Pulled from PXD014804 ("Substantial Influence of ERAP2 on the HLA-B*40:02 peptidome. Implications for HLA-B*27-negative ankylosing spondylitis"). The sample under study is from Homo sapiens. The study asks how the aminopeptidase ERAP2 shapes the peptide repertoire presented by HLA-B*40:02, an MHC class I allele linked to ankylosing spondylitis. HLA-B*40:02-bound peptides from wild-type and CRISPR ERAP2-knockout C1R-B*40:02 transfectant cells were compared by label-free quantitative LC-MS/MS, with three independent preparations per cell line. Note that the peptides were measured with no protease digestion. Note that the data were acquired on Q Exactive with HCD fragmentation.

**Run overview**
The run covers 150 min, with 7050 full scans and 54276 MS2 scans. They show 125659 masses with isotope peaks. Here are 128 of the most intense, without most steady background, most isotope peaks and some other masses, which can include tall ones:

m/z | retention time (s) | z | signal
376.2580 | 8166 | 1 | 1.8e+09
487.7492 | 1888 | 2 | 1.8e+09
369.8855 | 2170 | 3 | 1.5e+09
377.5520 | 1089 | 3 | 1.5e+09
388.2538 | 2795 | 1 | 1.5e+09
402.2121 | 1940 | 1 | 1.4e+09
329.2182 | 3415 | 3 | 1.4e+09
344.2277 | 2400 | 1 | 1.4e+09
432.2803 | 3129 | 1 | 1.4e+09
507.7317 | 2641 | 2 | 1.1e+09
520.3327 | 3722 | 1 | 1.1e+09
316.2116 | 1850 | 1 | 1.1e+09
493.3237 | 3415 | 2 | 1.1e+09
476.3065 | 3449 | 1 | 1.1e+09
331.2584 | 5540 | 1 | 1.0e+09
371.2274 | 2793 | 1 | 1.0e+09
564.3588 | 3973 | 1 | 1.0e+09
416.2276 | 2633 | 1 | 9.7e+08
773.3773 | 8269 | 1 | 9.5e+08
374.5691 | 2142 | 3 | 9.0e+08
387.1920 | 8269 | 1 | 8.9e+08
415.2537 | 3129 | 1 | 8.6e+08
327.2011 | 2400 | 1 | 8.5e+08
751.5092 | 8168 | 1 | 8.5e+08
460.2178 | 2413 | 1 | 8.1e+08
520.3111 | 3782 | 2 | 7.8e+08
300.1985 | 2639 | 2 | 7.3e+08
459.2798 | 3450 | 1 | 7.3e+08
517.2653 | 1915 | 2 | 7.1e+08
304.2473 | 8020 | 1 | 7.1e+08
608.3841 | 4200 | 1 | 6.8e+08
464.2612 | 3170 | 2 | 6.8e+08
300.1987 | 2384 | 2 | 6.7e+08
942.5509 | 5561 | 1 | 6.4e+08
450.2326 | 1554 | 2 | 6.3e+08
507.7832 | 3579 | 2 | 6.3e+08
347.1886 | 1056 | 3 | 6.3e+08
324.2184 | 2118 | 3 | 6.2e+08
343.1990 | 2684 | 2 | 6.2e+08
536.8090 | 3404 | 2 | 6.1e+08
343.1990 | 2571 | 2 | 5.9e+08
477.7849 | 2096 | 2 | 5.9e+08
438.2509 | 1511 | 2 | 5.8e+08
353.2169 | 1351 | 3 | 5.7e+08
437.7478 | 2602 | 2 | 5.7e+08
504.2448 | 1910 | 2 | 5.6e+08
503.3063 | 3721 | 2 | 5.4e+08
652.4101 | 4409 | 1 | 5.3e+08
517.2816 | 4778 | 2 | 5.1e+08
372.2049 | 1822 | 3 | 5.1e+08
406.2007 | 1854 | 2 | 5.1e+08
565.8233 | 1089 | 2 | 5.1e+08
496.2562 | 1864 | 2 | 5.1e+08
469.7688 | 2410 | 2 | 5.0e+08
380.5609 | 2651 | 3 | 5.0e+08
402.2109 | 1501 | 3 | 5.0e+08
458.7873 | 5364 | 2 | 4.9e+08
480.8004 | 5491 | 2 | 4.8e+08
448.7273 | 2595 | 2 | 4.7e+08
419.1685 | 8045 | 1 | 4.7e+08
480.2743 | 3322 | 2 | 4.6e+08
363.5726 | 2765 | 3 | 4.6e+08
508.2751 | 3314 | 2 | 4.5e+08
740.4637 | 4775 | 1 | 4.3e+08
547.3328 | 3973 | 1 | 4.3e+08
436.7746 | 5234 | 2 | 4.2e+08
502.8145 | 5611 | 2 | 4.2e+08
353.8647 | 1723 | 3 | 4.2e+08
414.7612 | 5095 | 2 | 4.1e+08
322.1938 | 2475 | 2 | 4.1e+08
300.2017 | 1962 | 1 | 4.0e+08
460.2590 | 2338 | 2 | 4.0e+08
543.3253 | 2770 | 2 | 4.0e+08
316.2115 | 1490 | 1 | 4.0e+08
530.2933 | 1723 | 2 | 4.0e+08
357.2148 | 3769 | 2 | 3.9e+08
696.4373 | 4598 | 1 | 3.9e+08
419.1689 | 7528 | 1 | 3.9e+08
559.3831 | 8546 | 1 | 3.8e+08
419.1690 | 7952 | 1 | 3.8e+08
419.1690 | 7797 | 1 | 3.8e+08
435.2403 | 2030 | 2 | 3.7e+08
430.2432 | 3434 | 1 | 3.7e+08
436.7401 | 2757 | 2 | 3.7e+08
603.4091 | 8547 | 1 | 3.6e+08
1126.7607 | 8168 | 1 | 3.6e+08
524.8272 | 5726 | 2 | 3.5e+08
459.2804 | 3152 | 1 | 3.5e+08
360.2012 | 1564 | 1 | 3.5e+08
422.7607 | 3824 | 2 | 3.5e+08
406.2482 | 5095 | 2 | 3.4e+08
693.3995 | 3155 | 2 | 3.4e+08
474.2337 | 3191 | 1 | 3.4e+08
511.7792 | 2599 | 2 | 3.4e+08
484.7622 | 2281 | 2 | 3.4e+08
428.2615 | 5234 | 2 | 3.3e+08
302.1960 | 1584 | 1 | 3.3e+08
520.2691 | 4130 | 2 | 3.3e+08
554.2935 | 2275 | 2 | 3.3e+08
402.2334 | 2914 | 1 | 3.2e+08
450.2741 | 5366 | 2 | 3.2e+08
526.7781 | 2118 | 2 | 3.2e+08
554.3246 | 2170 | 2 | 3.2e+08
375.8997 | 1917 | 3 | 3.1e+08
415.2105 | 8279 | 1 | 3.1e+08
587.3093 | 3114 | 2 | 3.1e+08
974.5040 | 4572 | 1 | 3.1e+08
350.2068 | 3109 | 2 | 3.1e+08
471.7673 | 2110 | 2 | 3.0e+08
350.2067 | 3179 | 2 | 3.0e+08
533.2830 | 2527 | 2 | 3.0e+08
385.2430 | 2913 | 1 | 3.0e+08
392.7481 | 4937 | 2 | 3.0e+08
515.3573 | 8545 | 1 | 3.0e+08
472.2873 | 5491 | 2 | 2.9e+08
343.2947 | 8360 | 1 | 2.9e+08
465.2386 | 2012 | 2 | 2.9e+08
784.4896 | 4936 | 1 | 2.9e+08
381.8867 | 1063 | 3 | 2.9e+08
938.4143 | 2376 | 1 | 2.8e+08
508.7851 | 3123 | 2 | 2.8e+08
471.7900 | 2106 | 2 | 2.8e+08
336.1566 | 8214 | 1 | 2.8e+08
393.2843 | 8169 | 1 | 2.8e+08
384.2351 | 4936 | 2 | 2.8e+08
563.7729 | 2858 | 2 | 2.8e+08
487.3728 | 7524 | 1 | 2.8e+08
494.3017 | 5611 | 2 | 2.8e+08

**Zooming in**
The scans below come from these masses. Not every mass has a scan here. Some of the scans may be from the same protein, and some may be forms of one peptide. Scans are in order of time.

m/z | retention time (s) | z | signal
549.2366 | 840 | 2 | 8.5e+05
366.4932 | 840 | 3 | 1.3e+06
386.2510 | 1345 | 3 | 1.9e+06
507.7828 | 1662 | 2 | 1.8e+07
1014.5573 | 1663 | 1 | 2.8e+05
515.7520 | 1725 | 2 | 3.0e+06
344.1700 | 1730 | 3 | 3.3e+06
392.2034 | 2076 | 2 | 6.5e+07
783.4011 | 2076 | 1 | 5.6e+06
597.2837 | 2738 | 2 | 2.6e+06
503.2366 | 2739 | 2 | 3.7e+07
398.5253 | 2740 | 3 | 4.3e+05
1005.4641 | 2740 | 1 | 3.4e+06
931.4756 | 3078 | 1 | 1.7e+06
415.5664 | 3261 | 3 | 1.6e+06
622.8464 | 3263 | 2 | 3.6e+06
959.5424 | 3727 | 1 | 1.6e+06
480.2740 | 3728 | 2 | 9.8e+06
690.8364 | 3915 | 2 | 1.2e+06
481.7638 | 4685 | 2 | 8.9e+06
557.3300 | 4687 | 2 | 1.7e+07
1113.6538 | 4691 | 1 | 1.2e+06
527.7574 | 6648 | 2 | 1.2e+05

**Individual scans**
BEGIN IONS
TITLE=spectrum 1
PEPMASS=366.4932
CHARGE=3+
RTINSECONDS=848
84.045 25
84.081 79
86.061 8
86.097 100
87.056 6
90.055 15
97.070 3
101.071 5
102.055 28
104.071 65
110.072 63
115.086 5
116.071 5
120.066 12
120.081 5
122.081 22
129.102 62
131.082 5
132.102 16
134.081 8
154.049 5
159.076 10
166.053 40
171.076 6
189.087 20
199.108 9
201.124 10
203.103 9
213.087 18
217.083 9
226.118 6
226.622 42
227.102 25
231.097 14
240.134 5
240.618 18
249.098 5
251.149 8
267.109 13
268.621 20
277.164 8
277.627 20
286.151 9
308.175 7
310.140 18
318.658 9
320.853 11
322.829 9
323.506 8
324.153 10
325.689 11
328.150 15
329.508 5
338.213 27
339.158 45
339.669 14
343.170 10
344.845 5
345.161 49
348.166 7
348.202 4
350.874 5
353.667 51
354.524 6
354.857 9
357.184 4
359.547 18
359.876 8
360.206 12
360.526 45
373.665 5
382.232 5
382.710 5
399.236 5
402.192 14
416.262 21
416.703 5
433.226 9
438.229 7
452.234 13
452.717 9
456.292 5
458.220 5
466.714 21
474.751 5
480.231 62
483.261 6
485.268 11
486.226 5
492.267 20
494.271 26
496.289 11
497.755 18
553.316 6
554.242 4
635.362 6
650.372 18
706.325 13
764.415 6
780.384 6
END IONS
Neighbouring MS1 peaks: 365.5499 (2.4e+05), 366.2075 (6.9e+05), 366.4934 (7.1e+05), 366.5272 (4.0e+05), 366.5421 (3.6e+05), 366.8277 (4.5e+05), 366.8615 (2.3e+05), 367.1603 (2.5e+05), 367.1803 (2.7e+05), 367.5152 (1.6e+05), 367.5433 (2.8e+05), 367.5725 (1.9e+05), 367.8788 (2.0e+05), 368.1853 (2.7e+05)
Ranked matches:
1) REGHPEPEM[Oxidation] - 99%
Explained peaks: imm E-H2O = 84.045 | imm E = 102.055 | imm H = 110.072 | y_1 = 166.053 | y_2-CH4SO = 231.097 | b_4²⁺ = 240.618 | b_2 = 286.151 | y_3-CH4SO = 328.150 | b_3 = 343.170 | precursor-CH4SO³⁺ = 345.161 | b_6²⁺ = 353.667 | b_7²⁺ = 402.192 | a_4 = 452.234 | b_8²⁺ = 466.714 | b_4 = 480.231 | y_5-CH4SO = 554.242 | b_6 = 706.325

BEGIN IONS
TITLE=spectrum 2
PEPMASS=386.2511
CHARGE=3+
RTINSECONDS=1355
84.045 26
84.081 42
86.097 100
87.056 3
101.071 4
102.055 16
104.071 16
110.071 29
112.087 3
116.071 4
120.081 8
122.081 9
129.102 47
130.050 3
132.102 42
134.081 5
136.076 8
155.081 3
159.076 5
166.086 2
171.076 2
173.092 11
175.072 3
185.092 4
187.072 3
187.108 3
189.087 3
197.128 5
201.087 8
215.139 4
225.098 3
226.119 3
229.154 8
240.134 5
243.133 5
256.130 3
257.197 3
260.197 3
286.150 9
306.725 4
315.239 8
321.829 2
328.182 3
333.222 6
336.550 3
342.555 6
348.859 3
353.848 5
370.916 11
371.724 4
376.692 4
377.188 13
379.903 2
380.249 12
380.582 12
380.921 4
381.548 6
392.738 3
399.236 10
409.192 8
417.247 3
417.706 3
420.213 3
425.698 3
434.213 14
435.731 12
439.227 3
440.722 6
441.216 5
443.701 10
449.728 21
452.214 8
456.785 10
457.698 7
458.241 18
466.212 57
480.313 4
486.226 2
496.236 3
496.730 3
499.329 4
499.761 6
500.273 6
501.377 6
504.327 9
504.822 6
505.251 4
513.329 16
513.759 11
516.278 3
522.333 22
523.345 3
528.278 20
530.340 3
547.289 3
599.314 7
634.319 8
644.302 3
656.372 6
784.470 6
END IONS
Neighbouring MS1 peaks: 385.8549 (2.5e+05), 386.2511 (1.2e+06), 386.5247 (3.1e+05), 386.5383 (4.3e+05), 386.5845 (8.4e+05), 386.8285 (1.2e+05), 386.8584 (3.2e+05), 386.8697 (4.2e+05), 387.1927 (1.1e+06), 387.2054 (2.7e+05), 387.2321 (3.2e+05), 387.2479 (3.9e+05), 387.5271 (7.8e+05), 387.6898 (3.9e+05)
Ranked matches:
1) RELEKKKIL - 95%
Explained peaks: imm E-H2O = 84.045 | imm K-NH3 = 84.081 | imm L/I = 86.097 | imm E = 102.055 | imm R-NH3 = 112.087 | y_1 = 132.102 | b_4-NH3²⁺ = 256.130 | b_2 = 286.150 | y_5-NH3²⁺ = 306.725 | y_5²⁺ = 315.239 | precursor-H2O³⁺ = 380.249 | precursor-H2O³⁺ isotope = 380.582 | b_6²⁺ = 392.738 | b_3 = 399.236 | b_7²⁺ = 456.785 | internal ELEK = 500.273 | y_4 = 501.377 | b_8-H2O²⁺ = 504.327 | b_8²⁺ = 513.329 | b_4 = 528.278 | b_5 = 656.372 | b_6 = 784.470

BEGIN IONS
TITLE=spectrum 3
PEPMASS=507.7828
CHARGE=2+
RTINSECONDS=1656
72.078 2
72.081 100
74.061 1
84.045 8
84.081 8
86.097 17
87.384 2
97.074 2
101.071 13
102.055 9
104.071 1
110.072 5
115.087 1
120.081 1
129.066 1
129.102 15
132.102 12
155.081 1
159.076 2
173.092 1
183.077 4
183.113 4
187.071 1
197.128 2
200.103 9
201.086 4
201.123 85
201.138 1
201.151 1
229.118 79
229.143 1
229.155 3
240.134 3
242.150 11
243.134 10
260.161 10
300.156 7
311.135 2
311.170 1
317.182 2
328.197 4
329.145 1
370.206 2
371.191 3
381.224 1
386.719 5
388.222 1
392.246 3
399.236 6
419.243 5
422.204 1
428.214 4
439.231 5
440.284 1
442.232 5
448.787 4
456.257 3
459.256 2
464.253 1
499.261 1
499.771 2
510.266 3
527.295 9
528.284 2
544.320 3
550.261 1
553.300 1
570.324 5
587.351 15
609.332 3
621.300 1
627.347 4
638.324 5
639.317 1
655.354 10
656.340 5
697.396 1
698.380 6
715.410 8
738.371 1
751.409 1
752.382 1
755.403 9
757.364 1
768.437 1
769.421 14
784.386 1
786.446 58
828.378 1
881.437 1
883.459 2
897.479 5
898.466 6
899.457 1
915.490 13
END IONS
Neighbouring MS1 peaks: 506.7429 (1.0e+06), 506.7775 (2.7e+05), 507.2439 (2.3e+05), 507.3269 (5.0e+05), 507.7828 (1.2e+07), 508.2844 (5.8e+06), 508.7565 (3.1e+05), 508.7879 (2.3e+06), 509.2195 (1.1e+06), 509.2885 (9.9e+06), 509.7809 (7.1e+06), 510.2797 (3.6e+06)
Ranked matches:
1) VEAQKAQQL - 99%
Explained peaks: imm V = 72.081 | imm E-H2O = 84.045 | imm K-NH3 = 84.081 | imm L/I = 86.097 | imm Q = 101.071 | imm E = 102.055 | y_1 = 132.102 | internal EA-CO = 173.092 | internal EA-H2O = 183.077 | internal AQ = 200.103 | internal EA = 201.086 | a_2 = 201.123 | b_2 = 229.118 | y_2-H2O = 242.150 | y_2-NH3 = 243.134 | y_2 = 260.161 | b_3 = 300.156 | internal EAQ-H2O = 311.135 | internal AQK = 328.197 | internal EAQ = 329.145 | y_3-H2O = 370.206 | y_3-NH3 = 371.191 | y_3 = 388.222 | internal AQKA = 399.236 | b_4 = 428.214 | b_8²⁺ = 442.232 | internal QKAQ = 456.257 | y_4 = 459.256 | y_5-NH3 = 570.324 | y_5 = 587.351 | b_6-H2O = 609.332 | b_6 = 627.347 | y_6-NH3 = 698.380 | y_6 = 715.410 | b_7-NH3 = 738.371 | b_7 = 755.403 | y_7-NH3 = 769.421 | y_7 = 786.446 | b_8 = 883.459 | y_8-H2O = 897.479 | y_8-NH3 = 898.466 | y_8 = 915.490

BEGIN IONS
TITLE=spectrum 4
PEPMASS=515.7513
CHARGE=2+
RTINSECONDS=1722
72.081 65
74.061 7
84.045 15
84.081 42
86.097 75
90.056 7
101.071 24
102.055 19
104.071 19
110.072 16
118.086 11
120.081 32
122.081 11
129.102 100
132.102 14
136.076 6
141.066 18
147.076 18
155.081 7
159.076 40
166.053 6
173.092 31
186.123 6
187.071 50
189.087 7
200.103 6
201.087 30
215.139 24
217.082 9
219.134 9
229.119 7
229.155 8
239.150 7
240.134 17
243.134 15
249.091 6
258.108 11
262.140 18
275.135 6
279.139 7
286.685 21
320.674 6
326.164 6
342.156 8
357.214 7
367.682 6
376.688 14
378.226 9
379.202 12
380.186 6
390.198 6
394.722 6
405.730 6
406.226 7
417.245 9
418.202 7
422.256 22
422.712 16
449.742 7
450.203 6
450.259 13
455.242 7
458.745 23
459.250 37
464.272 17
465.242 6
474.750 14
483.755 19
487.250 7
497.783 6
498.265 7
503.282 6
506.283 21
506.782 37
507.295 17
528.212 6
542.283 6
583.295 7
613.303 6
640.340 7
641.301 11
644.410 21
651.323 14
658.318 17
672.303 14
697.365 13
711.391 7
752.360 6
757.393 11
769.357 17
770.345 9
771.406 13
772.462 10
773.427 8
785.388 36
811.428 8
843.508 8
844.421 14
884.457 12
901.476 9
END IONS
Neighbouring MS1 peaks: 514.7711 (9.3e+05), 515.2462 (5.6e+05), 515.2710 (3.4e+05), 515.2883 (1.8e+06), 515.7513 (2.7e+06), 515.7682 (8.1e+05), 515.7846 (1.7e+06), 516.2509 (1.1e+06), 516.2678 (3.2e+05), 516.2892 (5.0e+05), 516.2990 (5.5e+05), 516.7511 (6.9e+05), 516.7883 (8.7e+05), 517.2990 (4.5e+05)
Ranked matches:
1) GEFGHIQKD - 99%
Explained peaks: imm E-H2O = 84.045 | imm K-NH3 = 84.081 | imm L/I = 86.097 | imm Q = 101.071 | imm E = 102.055 | imm H = 110.072 | imm F = 120.081 | a_2 = 159.076 | b_2 = 187.071 | y_2 = 262.140 | y_5²⁺ = 320.674 | internal FGH = 342.156 | y_3 = 390.198 | y_7²⁺ = 422.712 | internal FGHI = 455.242 | y_4 = 503.282 | b_5 = 528.212 | y_5 = 640.340 | b_6 = 641.301 | y_6 = 697.365 | b_7 = 769.357 | y_7 = 844.421

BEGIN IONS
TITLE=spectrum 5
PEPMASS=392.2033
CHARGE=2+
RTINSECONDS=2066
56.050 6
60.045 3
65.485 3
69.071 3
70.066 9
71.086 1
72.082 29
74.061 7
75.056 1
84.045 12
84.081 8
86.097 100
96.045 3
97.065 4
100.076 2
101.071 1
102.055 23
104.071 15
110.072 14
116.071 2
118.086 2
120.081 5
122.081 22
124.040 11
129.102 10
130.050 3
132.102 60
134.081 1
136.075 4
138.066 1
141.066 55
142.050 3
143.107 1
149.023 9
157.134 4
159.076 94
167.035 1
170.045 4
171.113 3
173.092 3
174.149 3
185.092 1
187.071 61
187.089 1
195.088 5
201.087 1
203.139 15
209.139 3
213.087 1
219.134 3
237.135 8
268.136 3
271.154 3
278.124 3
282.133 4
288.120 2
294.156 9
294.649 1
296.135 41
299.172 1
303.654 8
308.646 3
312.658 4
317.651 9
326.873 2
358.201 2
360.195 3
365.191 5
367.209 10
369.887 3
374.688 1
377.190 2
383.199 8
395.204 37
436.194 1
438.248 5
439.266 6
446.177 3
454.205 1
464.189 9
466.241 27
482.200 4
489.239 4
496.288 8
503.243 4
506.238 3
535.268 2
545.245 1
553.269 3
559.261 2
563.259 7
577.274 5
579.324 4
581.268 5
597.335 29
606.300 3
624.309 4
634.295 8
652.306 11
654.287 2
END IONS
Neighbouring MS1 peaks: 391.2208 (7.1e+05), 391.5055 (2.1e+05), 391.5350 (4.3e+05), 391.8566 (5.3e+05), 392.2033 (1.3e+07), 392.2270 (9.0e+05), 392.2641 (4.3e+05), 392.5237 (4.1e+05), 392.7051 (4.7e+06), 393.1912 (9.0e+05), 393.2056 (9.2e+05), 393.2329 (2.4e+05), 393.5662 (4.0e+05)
Ranked matches:
1) GETGHVAI - 99%
Explained peaks: imm V = 72.082 | imm T = 74.061 | imm E-H2O = 84.045 | imm L/I = 86.097 | imm E = 102.055 | imm H = 110.072 | y_1 = 132.102 | a_2 = 159.076 | internal VA = 171.113 | b_2 = 187.071 | internal GH = 195.088 | y_2 = 203.139 | internal HV-CO = 209.139 | internal HV = 237.135 | internal TGH-H2O = 278.124 | b_6-H2O²⁺ = 282.133 | b_3 = 288.120 | internal GHV = 294.156 | internal TGH = 296.135 | y_6²⁺ = 299.172 | b_7-H2O²⁺ = 317.651 | internal GHVA = 365.191 | precursor-H2O²⁺ = 383.199 | internal TGHV = 395.204 | y_4 = 439.266 | a_5 = 454.205 | b_5-H2O = 464.189 | b_5 = 482.200 | y_5 = 496.288 | a_6 = 553.269 | b_6-H2O = 563.259 | y_6-H2O = 579.324 | b_6 = 581.268 | y_6 = 597.335 | a_7 = 624.309 | b_7-H2O = 634.295 | b_7 = 652.306

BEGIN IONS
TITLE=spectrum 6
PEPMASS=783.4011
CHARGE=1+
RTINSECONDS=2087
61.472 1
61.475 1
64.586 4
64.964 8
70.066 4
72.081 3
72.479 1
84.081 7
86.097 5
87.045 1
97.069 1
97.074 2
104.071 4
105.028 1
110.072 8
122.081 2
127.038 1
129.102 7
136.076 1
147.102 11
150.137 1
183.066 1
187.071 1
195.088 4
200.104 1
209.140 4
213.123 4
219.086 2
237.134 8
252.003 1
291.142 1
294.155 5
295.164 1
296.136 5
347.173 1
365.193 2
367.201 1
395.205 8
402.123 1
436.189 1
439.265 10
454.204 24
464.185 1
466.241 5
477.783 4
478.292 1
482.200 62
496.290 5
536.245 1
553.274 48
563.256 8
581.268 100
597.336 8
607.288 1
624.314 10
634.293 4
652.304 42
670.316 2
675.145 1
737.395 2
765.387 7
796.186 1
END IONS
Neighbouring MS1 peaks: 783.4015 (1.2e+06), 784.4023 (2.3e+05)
The same neutral mass as scan 5, in a different charge state and at about the same time. Recurring here: scan 5's b_2, b_5, b_6, b_7, y_4, y_5 and y_6.
Ranked matches:
1) GETGHVAI - 99%
Explained peaks: imm V = 72.081 | imm L/I = 86.097 | imm H = 110.072 | b_2 = 187.071 | internal GH = 195.088 | internal HV-CO = 209.140 | internal HV = 237.134 | internal GHV = 294.155 | internal TGH = 296.136 | internal GHVA = 365.193 | internal TGHV = 395.205 | y_4 = 439.265 | a_5 = 454.204 | b_5-H2O = 464.185 | b_5 = 482.200 | y_5 = 496.290 | a_6 = 553.274 | b_6-H2O = 563.256 | b_6 = 581.268 | y_6 = 597.336 | a_7 = 624.314 | b_7-H2O = 634.293 | b_7 = 652.304 | precursor-H2O = 765.387

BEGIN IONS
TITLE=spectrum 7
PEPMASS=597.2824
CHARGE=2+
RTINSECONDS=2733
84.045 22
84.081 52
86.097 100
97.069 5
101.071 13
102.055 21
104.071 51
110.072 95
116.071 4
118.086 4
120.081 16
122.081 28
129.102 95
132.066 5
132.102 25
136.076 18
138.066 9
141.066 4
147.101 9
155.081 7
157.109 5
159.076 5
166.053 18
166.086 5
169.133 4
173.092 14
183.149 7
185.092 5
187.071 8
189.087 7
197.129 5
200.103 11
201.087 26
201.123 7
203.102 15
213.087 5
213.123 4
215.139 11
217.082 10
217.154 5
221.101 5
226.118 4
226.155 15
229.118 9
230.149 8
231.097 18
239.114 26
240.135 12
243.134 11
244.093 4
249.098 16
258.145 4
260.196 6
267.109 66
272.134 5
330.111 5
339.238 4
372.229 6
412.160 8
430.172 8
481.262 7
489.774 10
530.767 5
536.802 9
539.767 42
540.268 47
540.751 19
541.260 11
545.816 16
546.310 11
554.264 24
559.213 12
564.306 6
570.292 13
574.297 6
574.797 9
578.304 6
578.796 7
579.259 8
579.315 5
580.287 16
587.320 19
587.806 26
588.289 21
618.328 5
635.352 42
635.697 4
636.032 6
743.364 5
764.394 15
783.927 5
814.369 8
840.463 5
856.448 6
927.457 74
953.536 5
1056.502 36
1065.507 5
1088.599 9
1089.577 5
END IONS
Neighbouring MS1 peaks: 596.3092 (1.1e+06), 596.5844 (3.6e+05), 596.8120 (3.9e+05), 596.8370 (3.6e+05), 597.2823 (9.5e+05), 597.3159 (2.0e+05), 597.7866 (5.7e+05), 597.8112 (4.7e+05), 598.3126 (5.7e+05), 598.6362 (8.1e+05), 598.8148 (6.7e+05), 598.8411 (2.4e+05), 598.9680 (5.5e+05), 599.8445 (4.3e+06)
Ranked matches:
1) HEYEPYSRL - 99%
Explained peaks: imm E-H2O = 84.045 | imm L/I = 86.097 | imm E = 102.055 | imm H = 110.072 | y_1 = 132.102 | imm Y = 136.076 | a_2 = 239.114 | b_2-H2O = 249.098 | b_2 = 267.109 | b_3-H2O = 412.160 | b_3 = 430.172 | b_4 = 559.213 | y_5-NH3 = 618.328 | y_5 = 635.352 | y_6 = 764.394 | y_7 = 927.457 | y_8 = 1056.502

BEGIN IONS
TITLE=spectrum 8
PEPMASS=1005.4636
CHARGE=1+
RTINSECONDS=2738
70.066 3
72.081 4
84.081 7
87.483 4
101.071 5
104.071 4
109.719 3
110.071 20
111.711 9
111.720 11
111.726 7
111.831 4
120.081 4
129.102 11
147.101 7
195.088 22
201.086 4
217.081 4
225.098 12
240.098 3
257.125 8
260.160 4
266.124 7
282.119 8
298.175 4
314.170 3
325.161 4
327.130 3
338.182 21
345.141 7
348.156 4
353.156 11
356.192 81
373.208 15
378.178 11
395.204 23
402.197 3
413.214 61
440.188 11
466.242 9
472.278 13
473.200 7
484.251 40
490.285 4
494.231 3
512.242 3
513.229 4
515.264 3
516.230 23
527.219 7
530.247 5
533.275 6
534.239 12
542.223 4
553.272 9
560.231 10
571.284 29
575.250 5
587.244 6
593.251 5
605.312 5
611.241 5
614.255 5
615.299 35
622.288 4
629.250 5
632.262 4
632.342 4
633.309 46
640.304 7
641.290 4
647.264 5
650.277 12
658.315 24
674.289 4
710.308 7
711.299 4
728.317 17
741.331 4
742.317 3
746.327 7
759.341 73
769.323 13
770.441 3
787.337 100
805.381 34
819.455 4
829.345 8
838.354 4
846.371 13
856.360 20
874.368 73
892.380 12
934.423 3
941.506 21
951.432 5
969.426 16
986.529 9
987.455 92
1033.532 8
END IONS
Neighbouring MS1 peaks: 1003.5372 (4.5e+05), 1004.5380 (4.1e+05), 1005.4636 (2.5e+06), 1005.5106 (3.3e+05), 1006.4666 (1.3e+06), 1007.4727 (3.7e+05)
Ranked matches:
1) AEFSSAGHSL - 99%
Explained peaks: imm H = 110.071 | imm F = 120.081 | internal GH = 195.088 | b_2 = 201.086 | internal HS = 225.098 | internal AGH = 266.124 | internal GHS = 282.119 | y_3-H2O = 338.182 | b_3 = 348.156 | internal SAGH = 353.156 | y_3 = 356.192 | y_4-H2O = 395.204 | y_4 = 413.214 | y_5-H2O = 466.242 | y_5 = 484.251 | y_6-H2O = 553.272 | y_6 = 571.284 | b_6-H2O = 575.250 | b_6 = 593.251 | b_7-H2O = 632.262 | y_7-H2O = 640.304 | b_7 = 650.277 | y_7 = 658.315 | a_8 = 759.341 | b_8-H2O = 769.323 | b_8 = 787.337 | y_8 = 805.381 | a_9 = 846.371 | b_9-H2O = 856.360 | b_9 = 874.368 | y_9 = 934.423 | precursor-H2O = 987.455

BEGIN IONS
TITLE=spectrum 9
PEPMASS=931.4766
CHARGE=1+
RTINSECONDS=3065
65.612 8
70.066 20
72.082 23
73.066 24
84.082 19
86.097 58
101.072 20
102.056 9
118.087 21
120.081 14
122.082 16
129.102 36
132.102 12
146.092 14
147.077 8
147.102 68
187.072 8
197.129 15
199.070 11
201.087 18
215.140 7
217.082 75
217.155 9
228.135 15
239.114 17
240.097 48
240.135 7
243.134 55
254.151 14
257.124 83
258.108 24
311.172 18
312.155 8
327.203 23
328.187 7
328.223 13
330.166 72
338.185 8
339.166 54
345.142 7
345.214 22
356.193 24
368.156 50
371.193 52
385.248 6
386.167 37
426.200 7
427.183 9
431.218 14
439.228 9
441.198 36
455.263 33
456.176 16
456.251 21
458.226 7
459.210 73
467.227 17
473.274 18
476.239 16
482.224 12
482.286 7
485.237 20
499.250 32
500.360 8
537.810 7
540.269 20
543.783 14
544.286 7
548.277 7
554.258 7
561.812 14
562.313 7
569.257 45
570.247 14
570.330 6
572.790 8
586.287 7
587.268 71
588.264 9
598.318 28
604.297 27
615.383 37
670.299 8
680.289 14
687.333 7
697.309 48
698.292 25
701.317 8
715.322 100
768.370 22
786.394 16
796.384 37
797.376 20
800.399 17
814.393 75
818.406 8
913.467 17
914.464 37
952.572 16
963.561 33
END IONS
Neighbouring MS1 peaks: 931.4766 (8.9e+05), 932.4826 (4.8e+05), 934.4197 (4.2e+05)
Ranked matches:
1) SELEQQVV - 99%
Explained peaks: imm V = 72.082 | imm L/I = 86.097 | imm Q = 101.072 | imm E = 102.056 | y_1 = 118.087 | b_2 = 217.082 | y_2 = 217.155 | y_3-H2O = 327.203 | b_3 = 330.166 | y_3 = 345.214 | internal QQV = 356.193 | internal EQQ-H2O = 368.156 | internal LEQ = 371.193 | internal EQQ = 386.167 | a_4 = 431.218 | b_4-H2O = 441.198 | y_4-H2O = 455.263 | y_4-NH3 = 456.251 | b_4 = 459.210 | y_4 = 473.274 | internal EQQV = 485.237 | internal LEQQ = 499.250 | b_5-H2O = 569.257 | b_5-NH3 = 570.247 | b_5 = 587.268 | a_6 = 687.333 | b_6-H2O = 697.309 | b_6 = 715.322 | b_7-H2O = 796.384 | b_7-NH3 = 797.376 | b_7 = 814.393 | precursor-H2O = 913.467

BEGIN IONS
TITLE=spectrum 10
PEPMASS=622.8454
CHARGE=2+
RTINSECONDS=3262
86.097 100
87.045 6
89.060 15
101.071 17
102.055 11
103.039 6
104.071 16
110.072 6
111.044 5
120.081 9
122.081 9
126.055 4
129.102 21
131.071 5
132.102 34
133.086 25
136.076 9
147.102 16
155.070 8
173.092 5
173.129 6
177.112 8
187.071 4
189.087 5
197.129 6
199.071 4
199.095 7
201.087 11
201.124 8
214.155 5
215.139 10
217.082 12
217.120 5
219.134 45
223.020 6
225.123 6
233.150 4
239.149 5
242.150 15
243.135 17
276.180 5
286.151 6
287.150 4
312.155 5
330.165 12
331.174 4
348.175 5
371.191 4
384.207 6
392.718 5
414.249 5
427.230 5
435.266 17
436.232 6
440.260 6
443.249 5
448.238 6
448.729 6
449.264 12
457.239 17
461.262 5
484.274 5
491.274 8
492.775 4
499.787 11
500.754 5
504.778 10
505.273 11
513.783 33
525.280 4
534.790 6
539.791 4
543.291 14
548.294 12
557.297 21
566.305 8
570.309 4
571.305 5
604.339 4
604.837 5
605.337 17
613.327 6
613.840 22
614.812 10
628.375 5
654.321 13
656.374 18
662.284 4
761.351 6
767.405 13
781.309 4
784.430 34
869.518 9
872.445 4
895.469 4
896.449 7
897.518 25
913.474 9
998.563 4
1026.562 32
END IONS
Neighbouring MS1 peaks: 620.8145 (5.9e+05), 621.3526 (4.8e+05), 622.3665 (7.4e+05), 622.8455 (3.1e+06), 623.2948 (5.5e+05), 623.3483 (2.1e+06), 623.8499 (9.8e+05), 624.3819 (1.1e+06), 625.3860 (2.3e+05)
Ranked matches:
1) REKEIQLESL - 99%
Explained peaks: imm L/I = 86.097 | imm Q = 101.071 | imm E = 102.055 | y_1 = 132.102 | internal ES-CO = 189.087 | internal ES-H2O = 199.071 | y_2-H2O = 201.124 | internal IQ-CO = 214.155 | internal EI-CO = 215.139 | internal ES = 217.082 | y_2 = 219.134 | internal EI-H2O = 225.123 | internal IQ = 242.150 | internal EI = 243.135 | b_2 = 286.151 | y_3-H2O = 330.165 | y_3 = 348.175 | internal EIQ = 371.191 | b_6-NH3²⁺ = 384.207 | b_6²⁺ = 392.718 | b_3 = 414.249 | b_7-H2O²⁺ = 440.260 | y_4-H2O = 443.249 | b_7²⁺ = 449.264 | y_4 = 461.262 | internal EIQL = 484.274 | b_8-H2O²⁺ = 504.778 | b_8-NH3²⁺ = 505.273 | b_8²⁺ = 513.783 | b_4-H2O = 525.280 | b_4 = 543.291 | b_9-H2O²⁺ = 548.294 | b_9²⁺ = 557.297 | y_5-H2O = 571.305 | precursor-H2O²⁺ = 613.840 | a_5 = 628.375 | b_5 = 656.374 | b_6-NH3 = 767.405 | b_6 = 784.430 | a_7 = 869.518 | b_7 = 897.518 | a_8 = 998.563 | b_8 = 1026.562

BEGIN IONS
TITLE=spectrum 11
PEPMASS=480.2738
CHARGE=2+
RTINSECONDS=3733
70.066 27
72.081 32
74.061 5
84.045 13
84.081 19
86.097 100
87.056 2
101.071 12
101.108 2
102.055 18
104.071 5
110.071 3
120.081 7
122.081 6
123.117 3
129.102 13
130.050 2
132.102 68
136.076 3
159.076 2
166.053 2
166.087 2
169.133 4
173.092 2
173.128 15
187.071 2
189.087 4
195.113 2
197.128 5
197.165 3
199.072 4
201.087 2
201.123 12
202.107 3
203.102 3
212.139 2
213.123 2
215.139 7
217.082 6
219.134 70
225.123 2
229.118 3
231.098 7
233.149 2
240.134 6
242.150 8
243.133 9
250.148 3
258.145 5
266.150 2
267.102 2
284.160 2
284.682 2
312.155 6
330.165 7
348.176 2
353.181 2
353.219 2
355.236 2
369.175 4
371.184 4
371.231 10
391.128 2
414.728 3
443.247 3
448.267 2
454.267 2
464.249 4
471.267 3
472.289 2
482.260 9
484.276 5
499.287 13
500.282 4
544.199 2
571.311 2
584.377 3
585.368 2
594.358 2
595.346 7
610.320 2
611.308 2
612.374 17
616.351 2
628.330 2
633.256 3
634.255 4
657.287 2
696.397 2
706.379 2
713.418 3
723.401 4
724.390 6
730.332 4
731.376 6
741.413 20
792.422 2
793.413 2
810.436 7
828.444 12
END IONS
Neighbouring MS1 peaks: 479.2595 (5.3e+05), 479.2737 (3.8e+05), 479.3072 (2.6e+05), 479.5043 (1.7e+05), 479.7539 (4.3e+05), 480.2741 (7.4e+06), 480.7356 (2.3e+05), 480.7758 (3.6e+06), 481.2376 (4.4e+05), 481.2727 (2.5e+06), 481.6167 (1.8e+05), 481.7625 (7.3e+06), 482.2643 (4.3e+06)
Relative to scan 10, the neutral mass is about 285.14 Da lighter. Recurring here: that scan's y_1, y_2 and y_3. Shifted by that mass, divided by the ion's charge: scan 10's b_4 to 258.145 (b_2 here), b_5 to 371.231 (b_3 here), b_6 to 499.287 (b_4 here), b_6²⁺ to 250.148 (b_4²⁺ here), b_7 to 612.374 (b_5 here).
Ranked matches:
1) KEIQLESL - 99%
Explained peaks: imm E-H2O = 84.045 | imm K-NH3 = 84.081 | imm L/I = 86.097 | imm Q = 101.071 | a_1 = 101.108 | imm E = 102.055 | y_1 = 132.102 | internal ES-CO = 189.087 | internal ES-H2O = 199.072 | y_2-H2O = 201.123 | internal EI-CO = 215.139 | internal ES = 217.082 | y_2 = 219.134 | internal EI-H2O = 225.123 | b_2-H2O = 240.134 | internal IQ = 242.150 | internal EI = 243.133 | b_4²⁺ = 250.148 | b_2 = 258.145 | y_3-H2O = 330.165 | y_3 = 348.176 | b_3-H2O = 353.219 | internal IQL = 355.236 | b_3 = 371.231 | b_7²⁺ = 414.728 | y_4-H2O = 443.247 | precursor-H2O²⁺ = 471.267 | b_4-NH3 = 482.260 | internal EIQL = 484.276 | b_4 = 499.287 | y_5-H2O = 571.311 | a_5 = 584.377 | b_5-H2O = 594.358 | b_5-NH3 = 595.346 | b_5 = 612.374 | a_6 = 713.418 | b_6-H2O = 723.401 | b_6-NH3 = 724.390 | b_6 = 741.413 | b_7-H2O = 810.436 | b_7 = 828.444

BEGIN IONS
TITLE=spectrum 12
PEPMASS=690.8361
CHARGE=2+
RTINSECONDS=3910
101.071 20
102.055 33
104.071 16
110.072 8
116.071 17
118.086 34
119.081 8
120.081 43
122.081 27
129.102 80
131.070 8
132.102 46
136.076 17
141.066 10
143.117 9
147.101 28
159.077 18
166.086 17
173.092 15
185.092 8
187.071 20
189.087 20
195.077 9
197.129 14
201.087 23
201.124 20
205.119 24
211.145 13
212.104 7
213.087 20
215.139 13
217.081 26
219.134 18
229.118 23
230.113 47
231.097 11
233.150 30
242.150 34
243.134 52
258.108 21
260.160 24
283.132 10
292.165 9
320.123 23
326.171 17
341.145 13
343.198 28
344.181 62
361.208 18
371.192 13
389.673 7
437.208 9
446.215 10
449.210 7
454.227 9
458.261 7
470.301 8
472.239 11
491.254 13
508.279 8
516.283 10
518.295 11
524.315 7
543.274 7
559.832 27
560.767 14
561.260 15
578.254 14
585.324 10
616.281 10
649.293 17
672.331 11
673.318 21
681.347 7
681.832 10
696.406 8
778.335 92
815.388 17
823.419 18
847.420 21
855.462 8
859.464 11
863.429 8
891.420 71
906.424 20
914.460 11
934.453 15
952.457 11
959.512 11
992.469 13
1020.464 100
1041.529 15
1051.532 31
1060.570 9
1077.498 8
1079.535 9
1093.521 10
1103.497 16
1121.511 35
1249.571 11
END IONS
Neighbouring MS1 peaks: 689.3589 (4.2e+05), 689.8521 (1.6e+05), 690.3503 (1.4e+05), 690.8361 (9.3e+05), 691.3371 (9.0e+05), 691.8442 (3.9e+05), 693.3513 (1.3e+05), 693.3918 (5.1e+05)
Ranked matches:
1) REYEAELETQL - 99%
Explained peaks: imm Q = 101.071 | imm E = 102.055 | y_1 = 132.102 | imm Y = 136.076 | y_2-H2O = 242.150 | y_2-NH3 = 243.134 | y_2 = 260.160 | y_3-H2O = 343.198 | y_3-NH3 = 344.181 | y_3 = 361.208 | b_6²⁺ = 389.673 | b_7-H2O²⁺ = 437.208 | b_7²⁺ = 446.215 | b_3 = 449.210 | y_4-H2O = 472.239 | b_9²⁺ = 561.260 | b_4 = 578.254 | y_5-H2O = 585.324 | b_10-H2O²⁺ = 616.281 | b_5 = 649.293 | precursor-H2O²⁺ = 681.832 | b_6 = 778.335 | a_7 = 863.429 | b_7 = 891.420 | a_8 = 992.469 | b_8 = 1020.464 | a_9 = 1093.521 | b_9-H2O = 1103.497 | b_9 = 1121.511 | b_10 = 1249.571

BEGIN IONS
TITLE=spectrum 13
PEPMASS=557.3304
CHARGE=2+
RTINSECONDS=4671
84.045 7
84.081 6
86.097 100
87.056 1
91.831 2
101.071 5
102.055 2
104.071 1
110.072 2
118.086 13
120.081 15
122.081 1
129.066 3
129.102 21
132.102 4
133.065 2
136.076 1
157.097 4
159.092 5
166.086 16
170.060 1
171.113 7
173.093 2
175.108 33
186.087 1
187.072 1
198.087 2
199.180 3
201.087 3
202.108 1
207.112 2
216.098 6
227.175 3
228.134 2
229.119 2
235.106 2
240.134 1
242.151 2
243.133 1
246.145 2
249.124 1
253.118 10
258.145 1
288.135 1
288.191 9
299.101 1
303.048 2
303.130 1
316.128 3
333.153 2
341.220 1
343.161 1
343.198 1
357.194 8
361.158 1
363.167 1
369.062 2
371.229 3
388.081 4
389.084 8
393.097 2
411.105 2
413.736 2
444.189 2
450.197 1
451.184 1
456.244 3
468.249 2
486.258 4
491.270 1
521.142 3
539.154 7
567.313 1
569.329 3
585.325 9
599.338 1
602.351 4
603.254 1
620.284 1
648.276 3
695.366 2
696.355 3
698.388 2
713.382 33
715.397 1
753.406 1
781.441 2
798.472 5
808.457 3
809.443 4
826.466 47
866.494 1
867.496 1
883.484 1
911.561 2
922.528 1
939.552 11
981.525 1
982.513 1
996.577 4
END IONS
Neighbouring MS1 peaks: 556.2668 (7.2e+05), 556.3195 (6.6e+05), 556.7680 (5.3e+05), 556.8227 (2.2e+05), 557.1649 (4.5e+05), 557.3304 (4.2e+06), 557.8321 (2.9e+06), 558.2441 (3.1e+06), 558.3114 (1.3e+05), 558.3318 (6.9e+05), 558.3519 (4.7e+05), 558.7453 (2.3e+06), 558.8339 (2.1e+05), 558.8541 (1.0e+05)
Ranked matches:
1) KELDVQIIGV - 99%
Explained peaks: imm E-H2O = 84.045 | imm K-NH3 = 84.081 | imm L/I = 86.097 | imm Q = 101.071 | imm E = 102.055 | y_1 = 118.086 | y_2-H2O = 157.097 | internal IG = 171.113 | y_2 = 175.108 | internal II-CO = 199.180 | internal II = 227.175 | internal VQ = 228.134 | internal LD = 229.119 | b_2-H2O = 240.134 | internal QI = 242.151 | internal EL = 243.133 | b_2 = 258.145 | y_3 = 288.191 | internal VQI = 341.220 | internal DVQ = 343.161 | b_6²⁺ = 357.194 | b_3 = 371.229 | b_7²⁺ = 413.736 | internal LDVQ = 456.244 | b_4-H2O = 468.249 | b_4 = 486.258 | b_5-H2O = 567.313 | b_5 = 585.325 | b_6-H2O = 695.366 | b_6-NH3 = 696.355 | b_6 = 713.382 | a_7 = 798.472 | b_7-H2O = 808.457 | b_7-NH3 = 809.443 | b_7 = 826.466 | a_8 = 911.561 | b_8-NH3 = 922.528 | b_8 = 939.552 | b_9 = 996.577

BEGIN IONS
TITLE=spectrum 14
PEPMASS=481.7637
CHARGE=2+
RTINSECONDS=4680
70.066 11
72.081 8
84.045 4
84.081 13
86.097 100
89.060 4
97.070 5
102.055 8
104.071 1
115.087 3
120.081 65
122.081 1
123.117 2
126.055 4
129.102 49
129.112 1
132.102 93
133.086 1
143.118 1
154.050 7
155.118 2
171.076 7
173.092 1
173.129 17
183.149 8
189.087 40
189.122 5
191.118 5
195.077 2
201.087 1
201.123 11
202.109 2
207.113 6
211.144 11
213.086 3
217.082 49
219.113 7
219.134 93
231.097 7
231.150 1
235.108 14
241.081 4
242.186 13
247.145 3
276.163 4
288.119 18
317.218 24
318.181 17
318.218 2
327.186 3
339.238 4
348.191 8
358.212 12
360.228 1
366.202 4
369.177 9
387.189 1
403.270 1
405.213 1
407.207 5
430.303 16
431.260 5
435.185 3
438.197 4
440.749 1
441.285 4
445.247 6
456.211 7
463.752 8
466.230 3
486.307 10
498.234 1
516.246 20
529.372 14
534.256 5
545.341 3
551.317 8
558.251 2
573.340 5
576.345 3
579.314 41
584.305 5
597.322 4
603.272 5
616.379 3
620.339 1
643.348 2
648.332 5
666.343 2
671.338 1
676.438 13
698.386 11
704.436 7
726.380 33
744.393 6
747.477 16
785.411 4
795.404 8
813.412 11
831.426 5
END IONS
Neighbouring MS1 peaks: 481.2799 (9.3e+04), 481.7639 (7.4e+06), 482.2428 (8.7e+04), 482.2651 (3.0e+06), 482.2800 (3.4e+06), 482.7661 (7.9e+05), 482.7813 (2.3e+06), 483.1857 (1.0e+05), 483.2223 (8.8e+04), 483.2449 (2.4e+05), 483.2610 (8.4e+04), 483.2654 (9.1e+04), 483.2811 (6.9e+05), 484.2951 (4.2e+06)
Ranked matches:
1) EEKPIFSL - 99%
Explained peaks: imm P = 70.066 | imm E-H2O = 84.045 | imm K-NH3 = 84.081 | imm L/I = 86.097 | a_1 = 102.055 | imm F = 120.081 | y_1 = 132.102 | internal PI-CO = 183.149 | y_2-H2O = 201.123 | internal FS-CO = 207.113 | internal PI = 211.144 | y_2 = 219.134 | a_2 = 231.097 | internal FS = 235.108 | b_2-H2O = 241.081 | internal KPI = 339.238 | y_3-H2O = 348.191 | internal PIF = 358.212 | y_3 = 366.202 | b_3-H2O = 369.177 | b_3 = 387.189 | b_7-H2O²⁺ = 407.207 | internal PIFS = 445.247 | b_4-H2O = 466.230 | internal KPIF = 486.307 | y_5 = 576.345 | b_5-H2O = 579.314 | b_5 = 597.322 | y_6 = 704.436 | b_6-H2O = 726.380 | b_6 = 744.393 | b_7-H2O = 813.412 | b_7 = 831.426

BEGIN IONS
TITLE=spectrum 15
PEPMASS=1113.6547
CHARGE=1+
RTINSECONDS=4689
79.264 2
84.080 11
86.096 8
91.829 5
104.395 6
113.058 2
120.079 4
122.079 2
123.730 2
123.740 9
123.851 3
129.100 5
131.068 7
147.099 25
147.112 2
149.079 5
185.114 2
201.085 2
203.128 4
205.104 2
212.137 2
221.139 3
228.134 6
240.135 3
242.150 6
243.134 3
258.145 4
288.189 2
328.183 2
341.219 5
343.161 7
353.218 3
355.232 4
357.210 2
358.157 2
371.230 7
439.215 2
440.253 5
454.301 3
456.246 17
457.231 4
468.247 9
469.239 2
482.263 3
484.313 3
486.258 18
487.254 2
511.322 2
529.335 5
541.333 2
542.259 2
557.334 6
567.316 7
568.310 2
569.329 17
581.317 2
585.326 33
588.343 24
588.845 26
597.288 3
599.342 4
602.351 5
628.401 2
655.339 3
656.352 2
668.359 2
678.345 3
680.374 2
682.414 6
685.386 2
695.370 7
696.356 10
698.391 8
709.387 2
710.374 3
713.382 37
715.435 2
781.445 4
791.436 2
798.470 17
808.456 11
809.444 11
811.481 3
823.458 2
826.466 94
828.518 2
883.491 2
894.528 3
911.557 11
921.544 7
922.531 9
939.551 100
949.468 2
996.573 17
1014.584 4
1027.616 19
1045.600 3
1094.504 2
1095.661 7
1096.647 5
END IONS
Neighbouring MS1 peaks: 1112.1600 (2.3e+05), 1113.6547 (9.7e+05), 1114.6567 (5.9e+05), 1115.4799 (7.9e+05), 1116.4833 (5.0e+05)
The same neutral mass as scan 13, in a different charge state and at about the same time. Recurring here: scan 13's b_3, b_4, b_5, b_6, b_7, b_8, b_9 and y_3.
Ranked matches:
1) KELDVQIIGV - 99%
Explained peaks: imm K-NH3 = 84.080 | imm L/I = 86.096 | internal VQ = 228.134 | internal QI = 242.150 | internal EL = 243.134 | b_2 = 258.145 | y_3 = 288.189 | internal VQI = 341.219 | internal DVQ = 343.161 | internal QII = 355.232 | b_3 = 371.230 | internal VQII = 454.301 | internal LDVQ = 456.246 | internal ELDV = 457.231 | b_4 = 486.258 | y_5 = 529.335 | a_5 = 557.334 | b_5-H2O = 567.316 | b_5 = 585.326 | y_6 = 628.401 | a_6 = 685.386 | b_6-H2O = 695.370 | b_6-NH3 = 696.356 | b_6 = 713.382 | a_7 = 798.470 | b_7-H2O = 808.456 | b_7-NH3 = 809.444 | b_7 = 826.466 | a_8 = 911.557 | b_8-H2O = 921.544 | b_8-NH3 = 922.531 | b_8 = 939.551 | b_9 = 996.573

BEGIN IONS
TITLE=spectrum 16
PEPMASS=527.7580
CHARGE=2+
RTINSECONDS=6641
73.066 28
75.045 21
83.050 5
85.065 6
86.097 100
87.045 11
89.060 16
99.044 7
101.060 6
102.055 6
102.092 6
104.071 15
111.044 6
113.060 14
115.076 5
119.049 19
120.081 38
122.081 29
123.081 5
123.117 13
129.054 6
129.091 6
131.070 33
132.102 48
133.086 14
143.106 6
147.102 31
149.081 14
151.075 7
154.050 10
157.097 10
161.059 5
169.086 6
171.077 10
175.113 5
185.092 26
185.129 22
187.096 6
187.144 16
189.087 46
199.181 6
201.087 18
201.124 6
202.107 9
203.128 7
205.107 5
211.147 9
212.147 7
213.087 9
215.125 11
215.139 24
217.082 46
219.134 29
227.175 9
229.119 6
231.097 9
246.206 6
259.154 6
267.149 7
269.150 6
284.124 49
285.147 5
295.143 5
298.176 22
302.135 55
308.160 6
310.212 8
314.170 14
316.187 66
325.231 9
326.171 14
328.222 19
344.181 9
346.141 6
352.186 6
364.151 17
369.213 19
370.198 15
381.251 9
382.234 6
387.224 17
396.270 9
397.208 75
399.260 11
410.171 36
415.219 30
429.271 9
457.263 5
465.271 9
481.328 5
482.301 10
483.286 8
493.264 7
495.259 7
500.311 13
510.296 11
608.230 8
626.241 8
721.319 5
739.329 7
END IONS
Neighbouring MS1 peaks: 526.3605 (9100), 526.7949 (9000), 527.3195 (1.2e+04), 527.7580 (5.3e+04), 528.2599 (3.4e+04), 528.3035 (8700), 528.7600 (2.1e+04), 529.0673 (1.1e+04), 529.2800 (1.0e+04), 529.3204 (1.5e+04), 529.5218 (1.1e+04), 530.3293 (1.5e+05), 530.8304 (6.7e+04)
Ranked matches:
1) SEFFDLPSL - 95%
Explained peaks: imm L/I = 86.097 | imm E = 102.055 | imm F = 120.081 | y_1 = 132.102 | a_2 = 189.087 | y_2-H2O = 201.124 | b_2 = 217.082 | y_2 = 219.134 | y_3-H2O = 298.176 | y_3 = 316.187 | internal DLP = 326.171 | b_3-H2O = 346.141 | b_3 = 364.151 | internal FFD = 410.171 | y_4 = 429.271 | b_5-H2O = 608.230 | b_5 = 626.241 | b_6-H2O = 721.319 | b_6 = 739.329

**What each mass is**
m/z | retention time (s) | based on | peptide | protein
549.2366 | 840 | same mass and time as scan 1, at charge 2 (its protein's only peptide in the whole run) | REGHPEPEM[Oxidation] | ZNF697 (rests on one peptide)
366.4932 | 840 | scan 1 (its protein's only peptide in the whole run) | REGHPEPEM[Oxidation] | ZNF697 (rests on one peptide)
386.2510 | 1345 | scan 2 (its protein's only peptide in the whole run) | RELEKKKIL | ZC3H12A (rests on one peptide)
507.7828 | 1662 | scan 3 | VEAQKAQQL | TPX2
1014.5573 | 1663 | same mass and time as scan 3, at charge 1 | VEAQKAQQL | TPX2
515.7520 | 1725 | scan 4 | GEFGHIQKD | CNBP
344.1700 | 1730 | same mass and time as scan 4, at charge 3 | GEFGHIQKD | CNBP
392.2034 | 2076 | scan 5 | GETGHVAI | CNBP
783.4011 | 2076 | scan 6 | GETGHVAI | CNBP
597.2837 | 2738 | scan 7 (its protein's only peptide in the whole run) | HEYEPYSRL | VPS13B (rests on one peptide)
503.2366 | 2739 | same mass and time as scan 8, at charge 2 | AEFSSAGHSL | CEP85
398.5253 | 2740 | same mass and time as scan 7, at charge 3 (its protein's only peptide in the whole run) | HEYEPYSRL | VPS13B (rests on one peptide)
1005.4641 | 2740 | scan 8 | AEFSSAGHSL | CEP85
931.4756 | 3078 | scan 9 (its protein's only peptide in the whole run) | SELEQQVV | XBP1 (rests on one peptide)
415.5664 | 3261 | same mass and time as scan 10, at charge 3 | REKEIQLESL | CEP85
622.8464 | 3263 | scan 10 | REKEIQLESL | CEP85
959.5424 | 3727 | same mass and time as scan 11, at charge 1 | KEIQLESL | CEP85
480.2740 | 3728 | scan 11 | KEIQLESL | CEP85
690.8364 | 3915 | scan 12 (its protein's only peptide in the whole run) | REYEAELETQL | NDE1 (rests on one peptide)
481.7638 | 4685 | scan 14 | EEKPIFSL | ATP5F1C
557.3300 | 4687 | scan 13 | KELDVQIIGV | AZIN1
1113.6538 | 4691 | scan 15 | KELDVQIIGV | AZIN1
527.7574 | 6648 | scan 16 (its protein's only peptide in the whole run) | SEFFDLPSL | POFUT2 (rests on one peptide)

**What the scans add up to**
- Scans 4, 5 and 6: 2 peptides of CCHC-type zinc finger nucleic acid binding protein (CNBP, P62633). These scans cover residues 123-131 and 141-148 of its 177 residues.
- Scans 8, 10 and 11: 3 peptides of Centrosomal protein of 85 kDa (CEP85, Q6P2H3). These scans cover residues 528-537 and 542-551 of its 762 residues.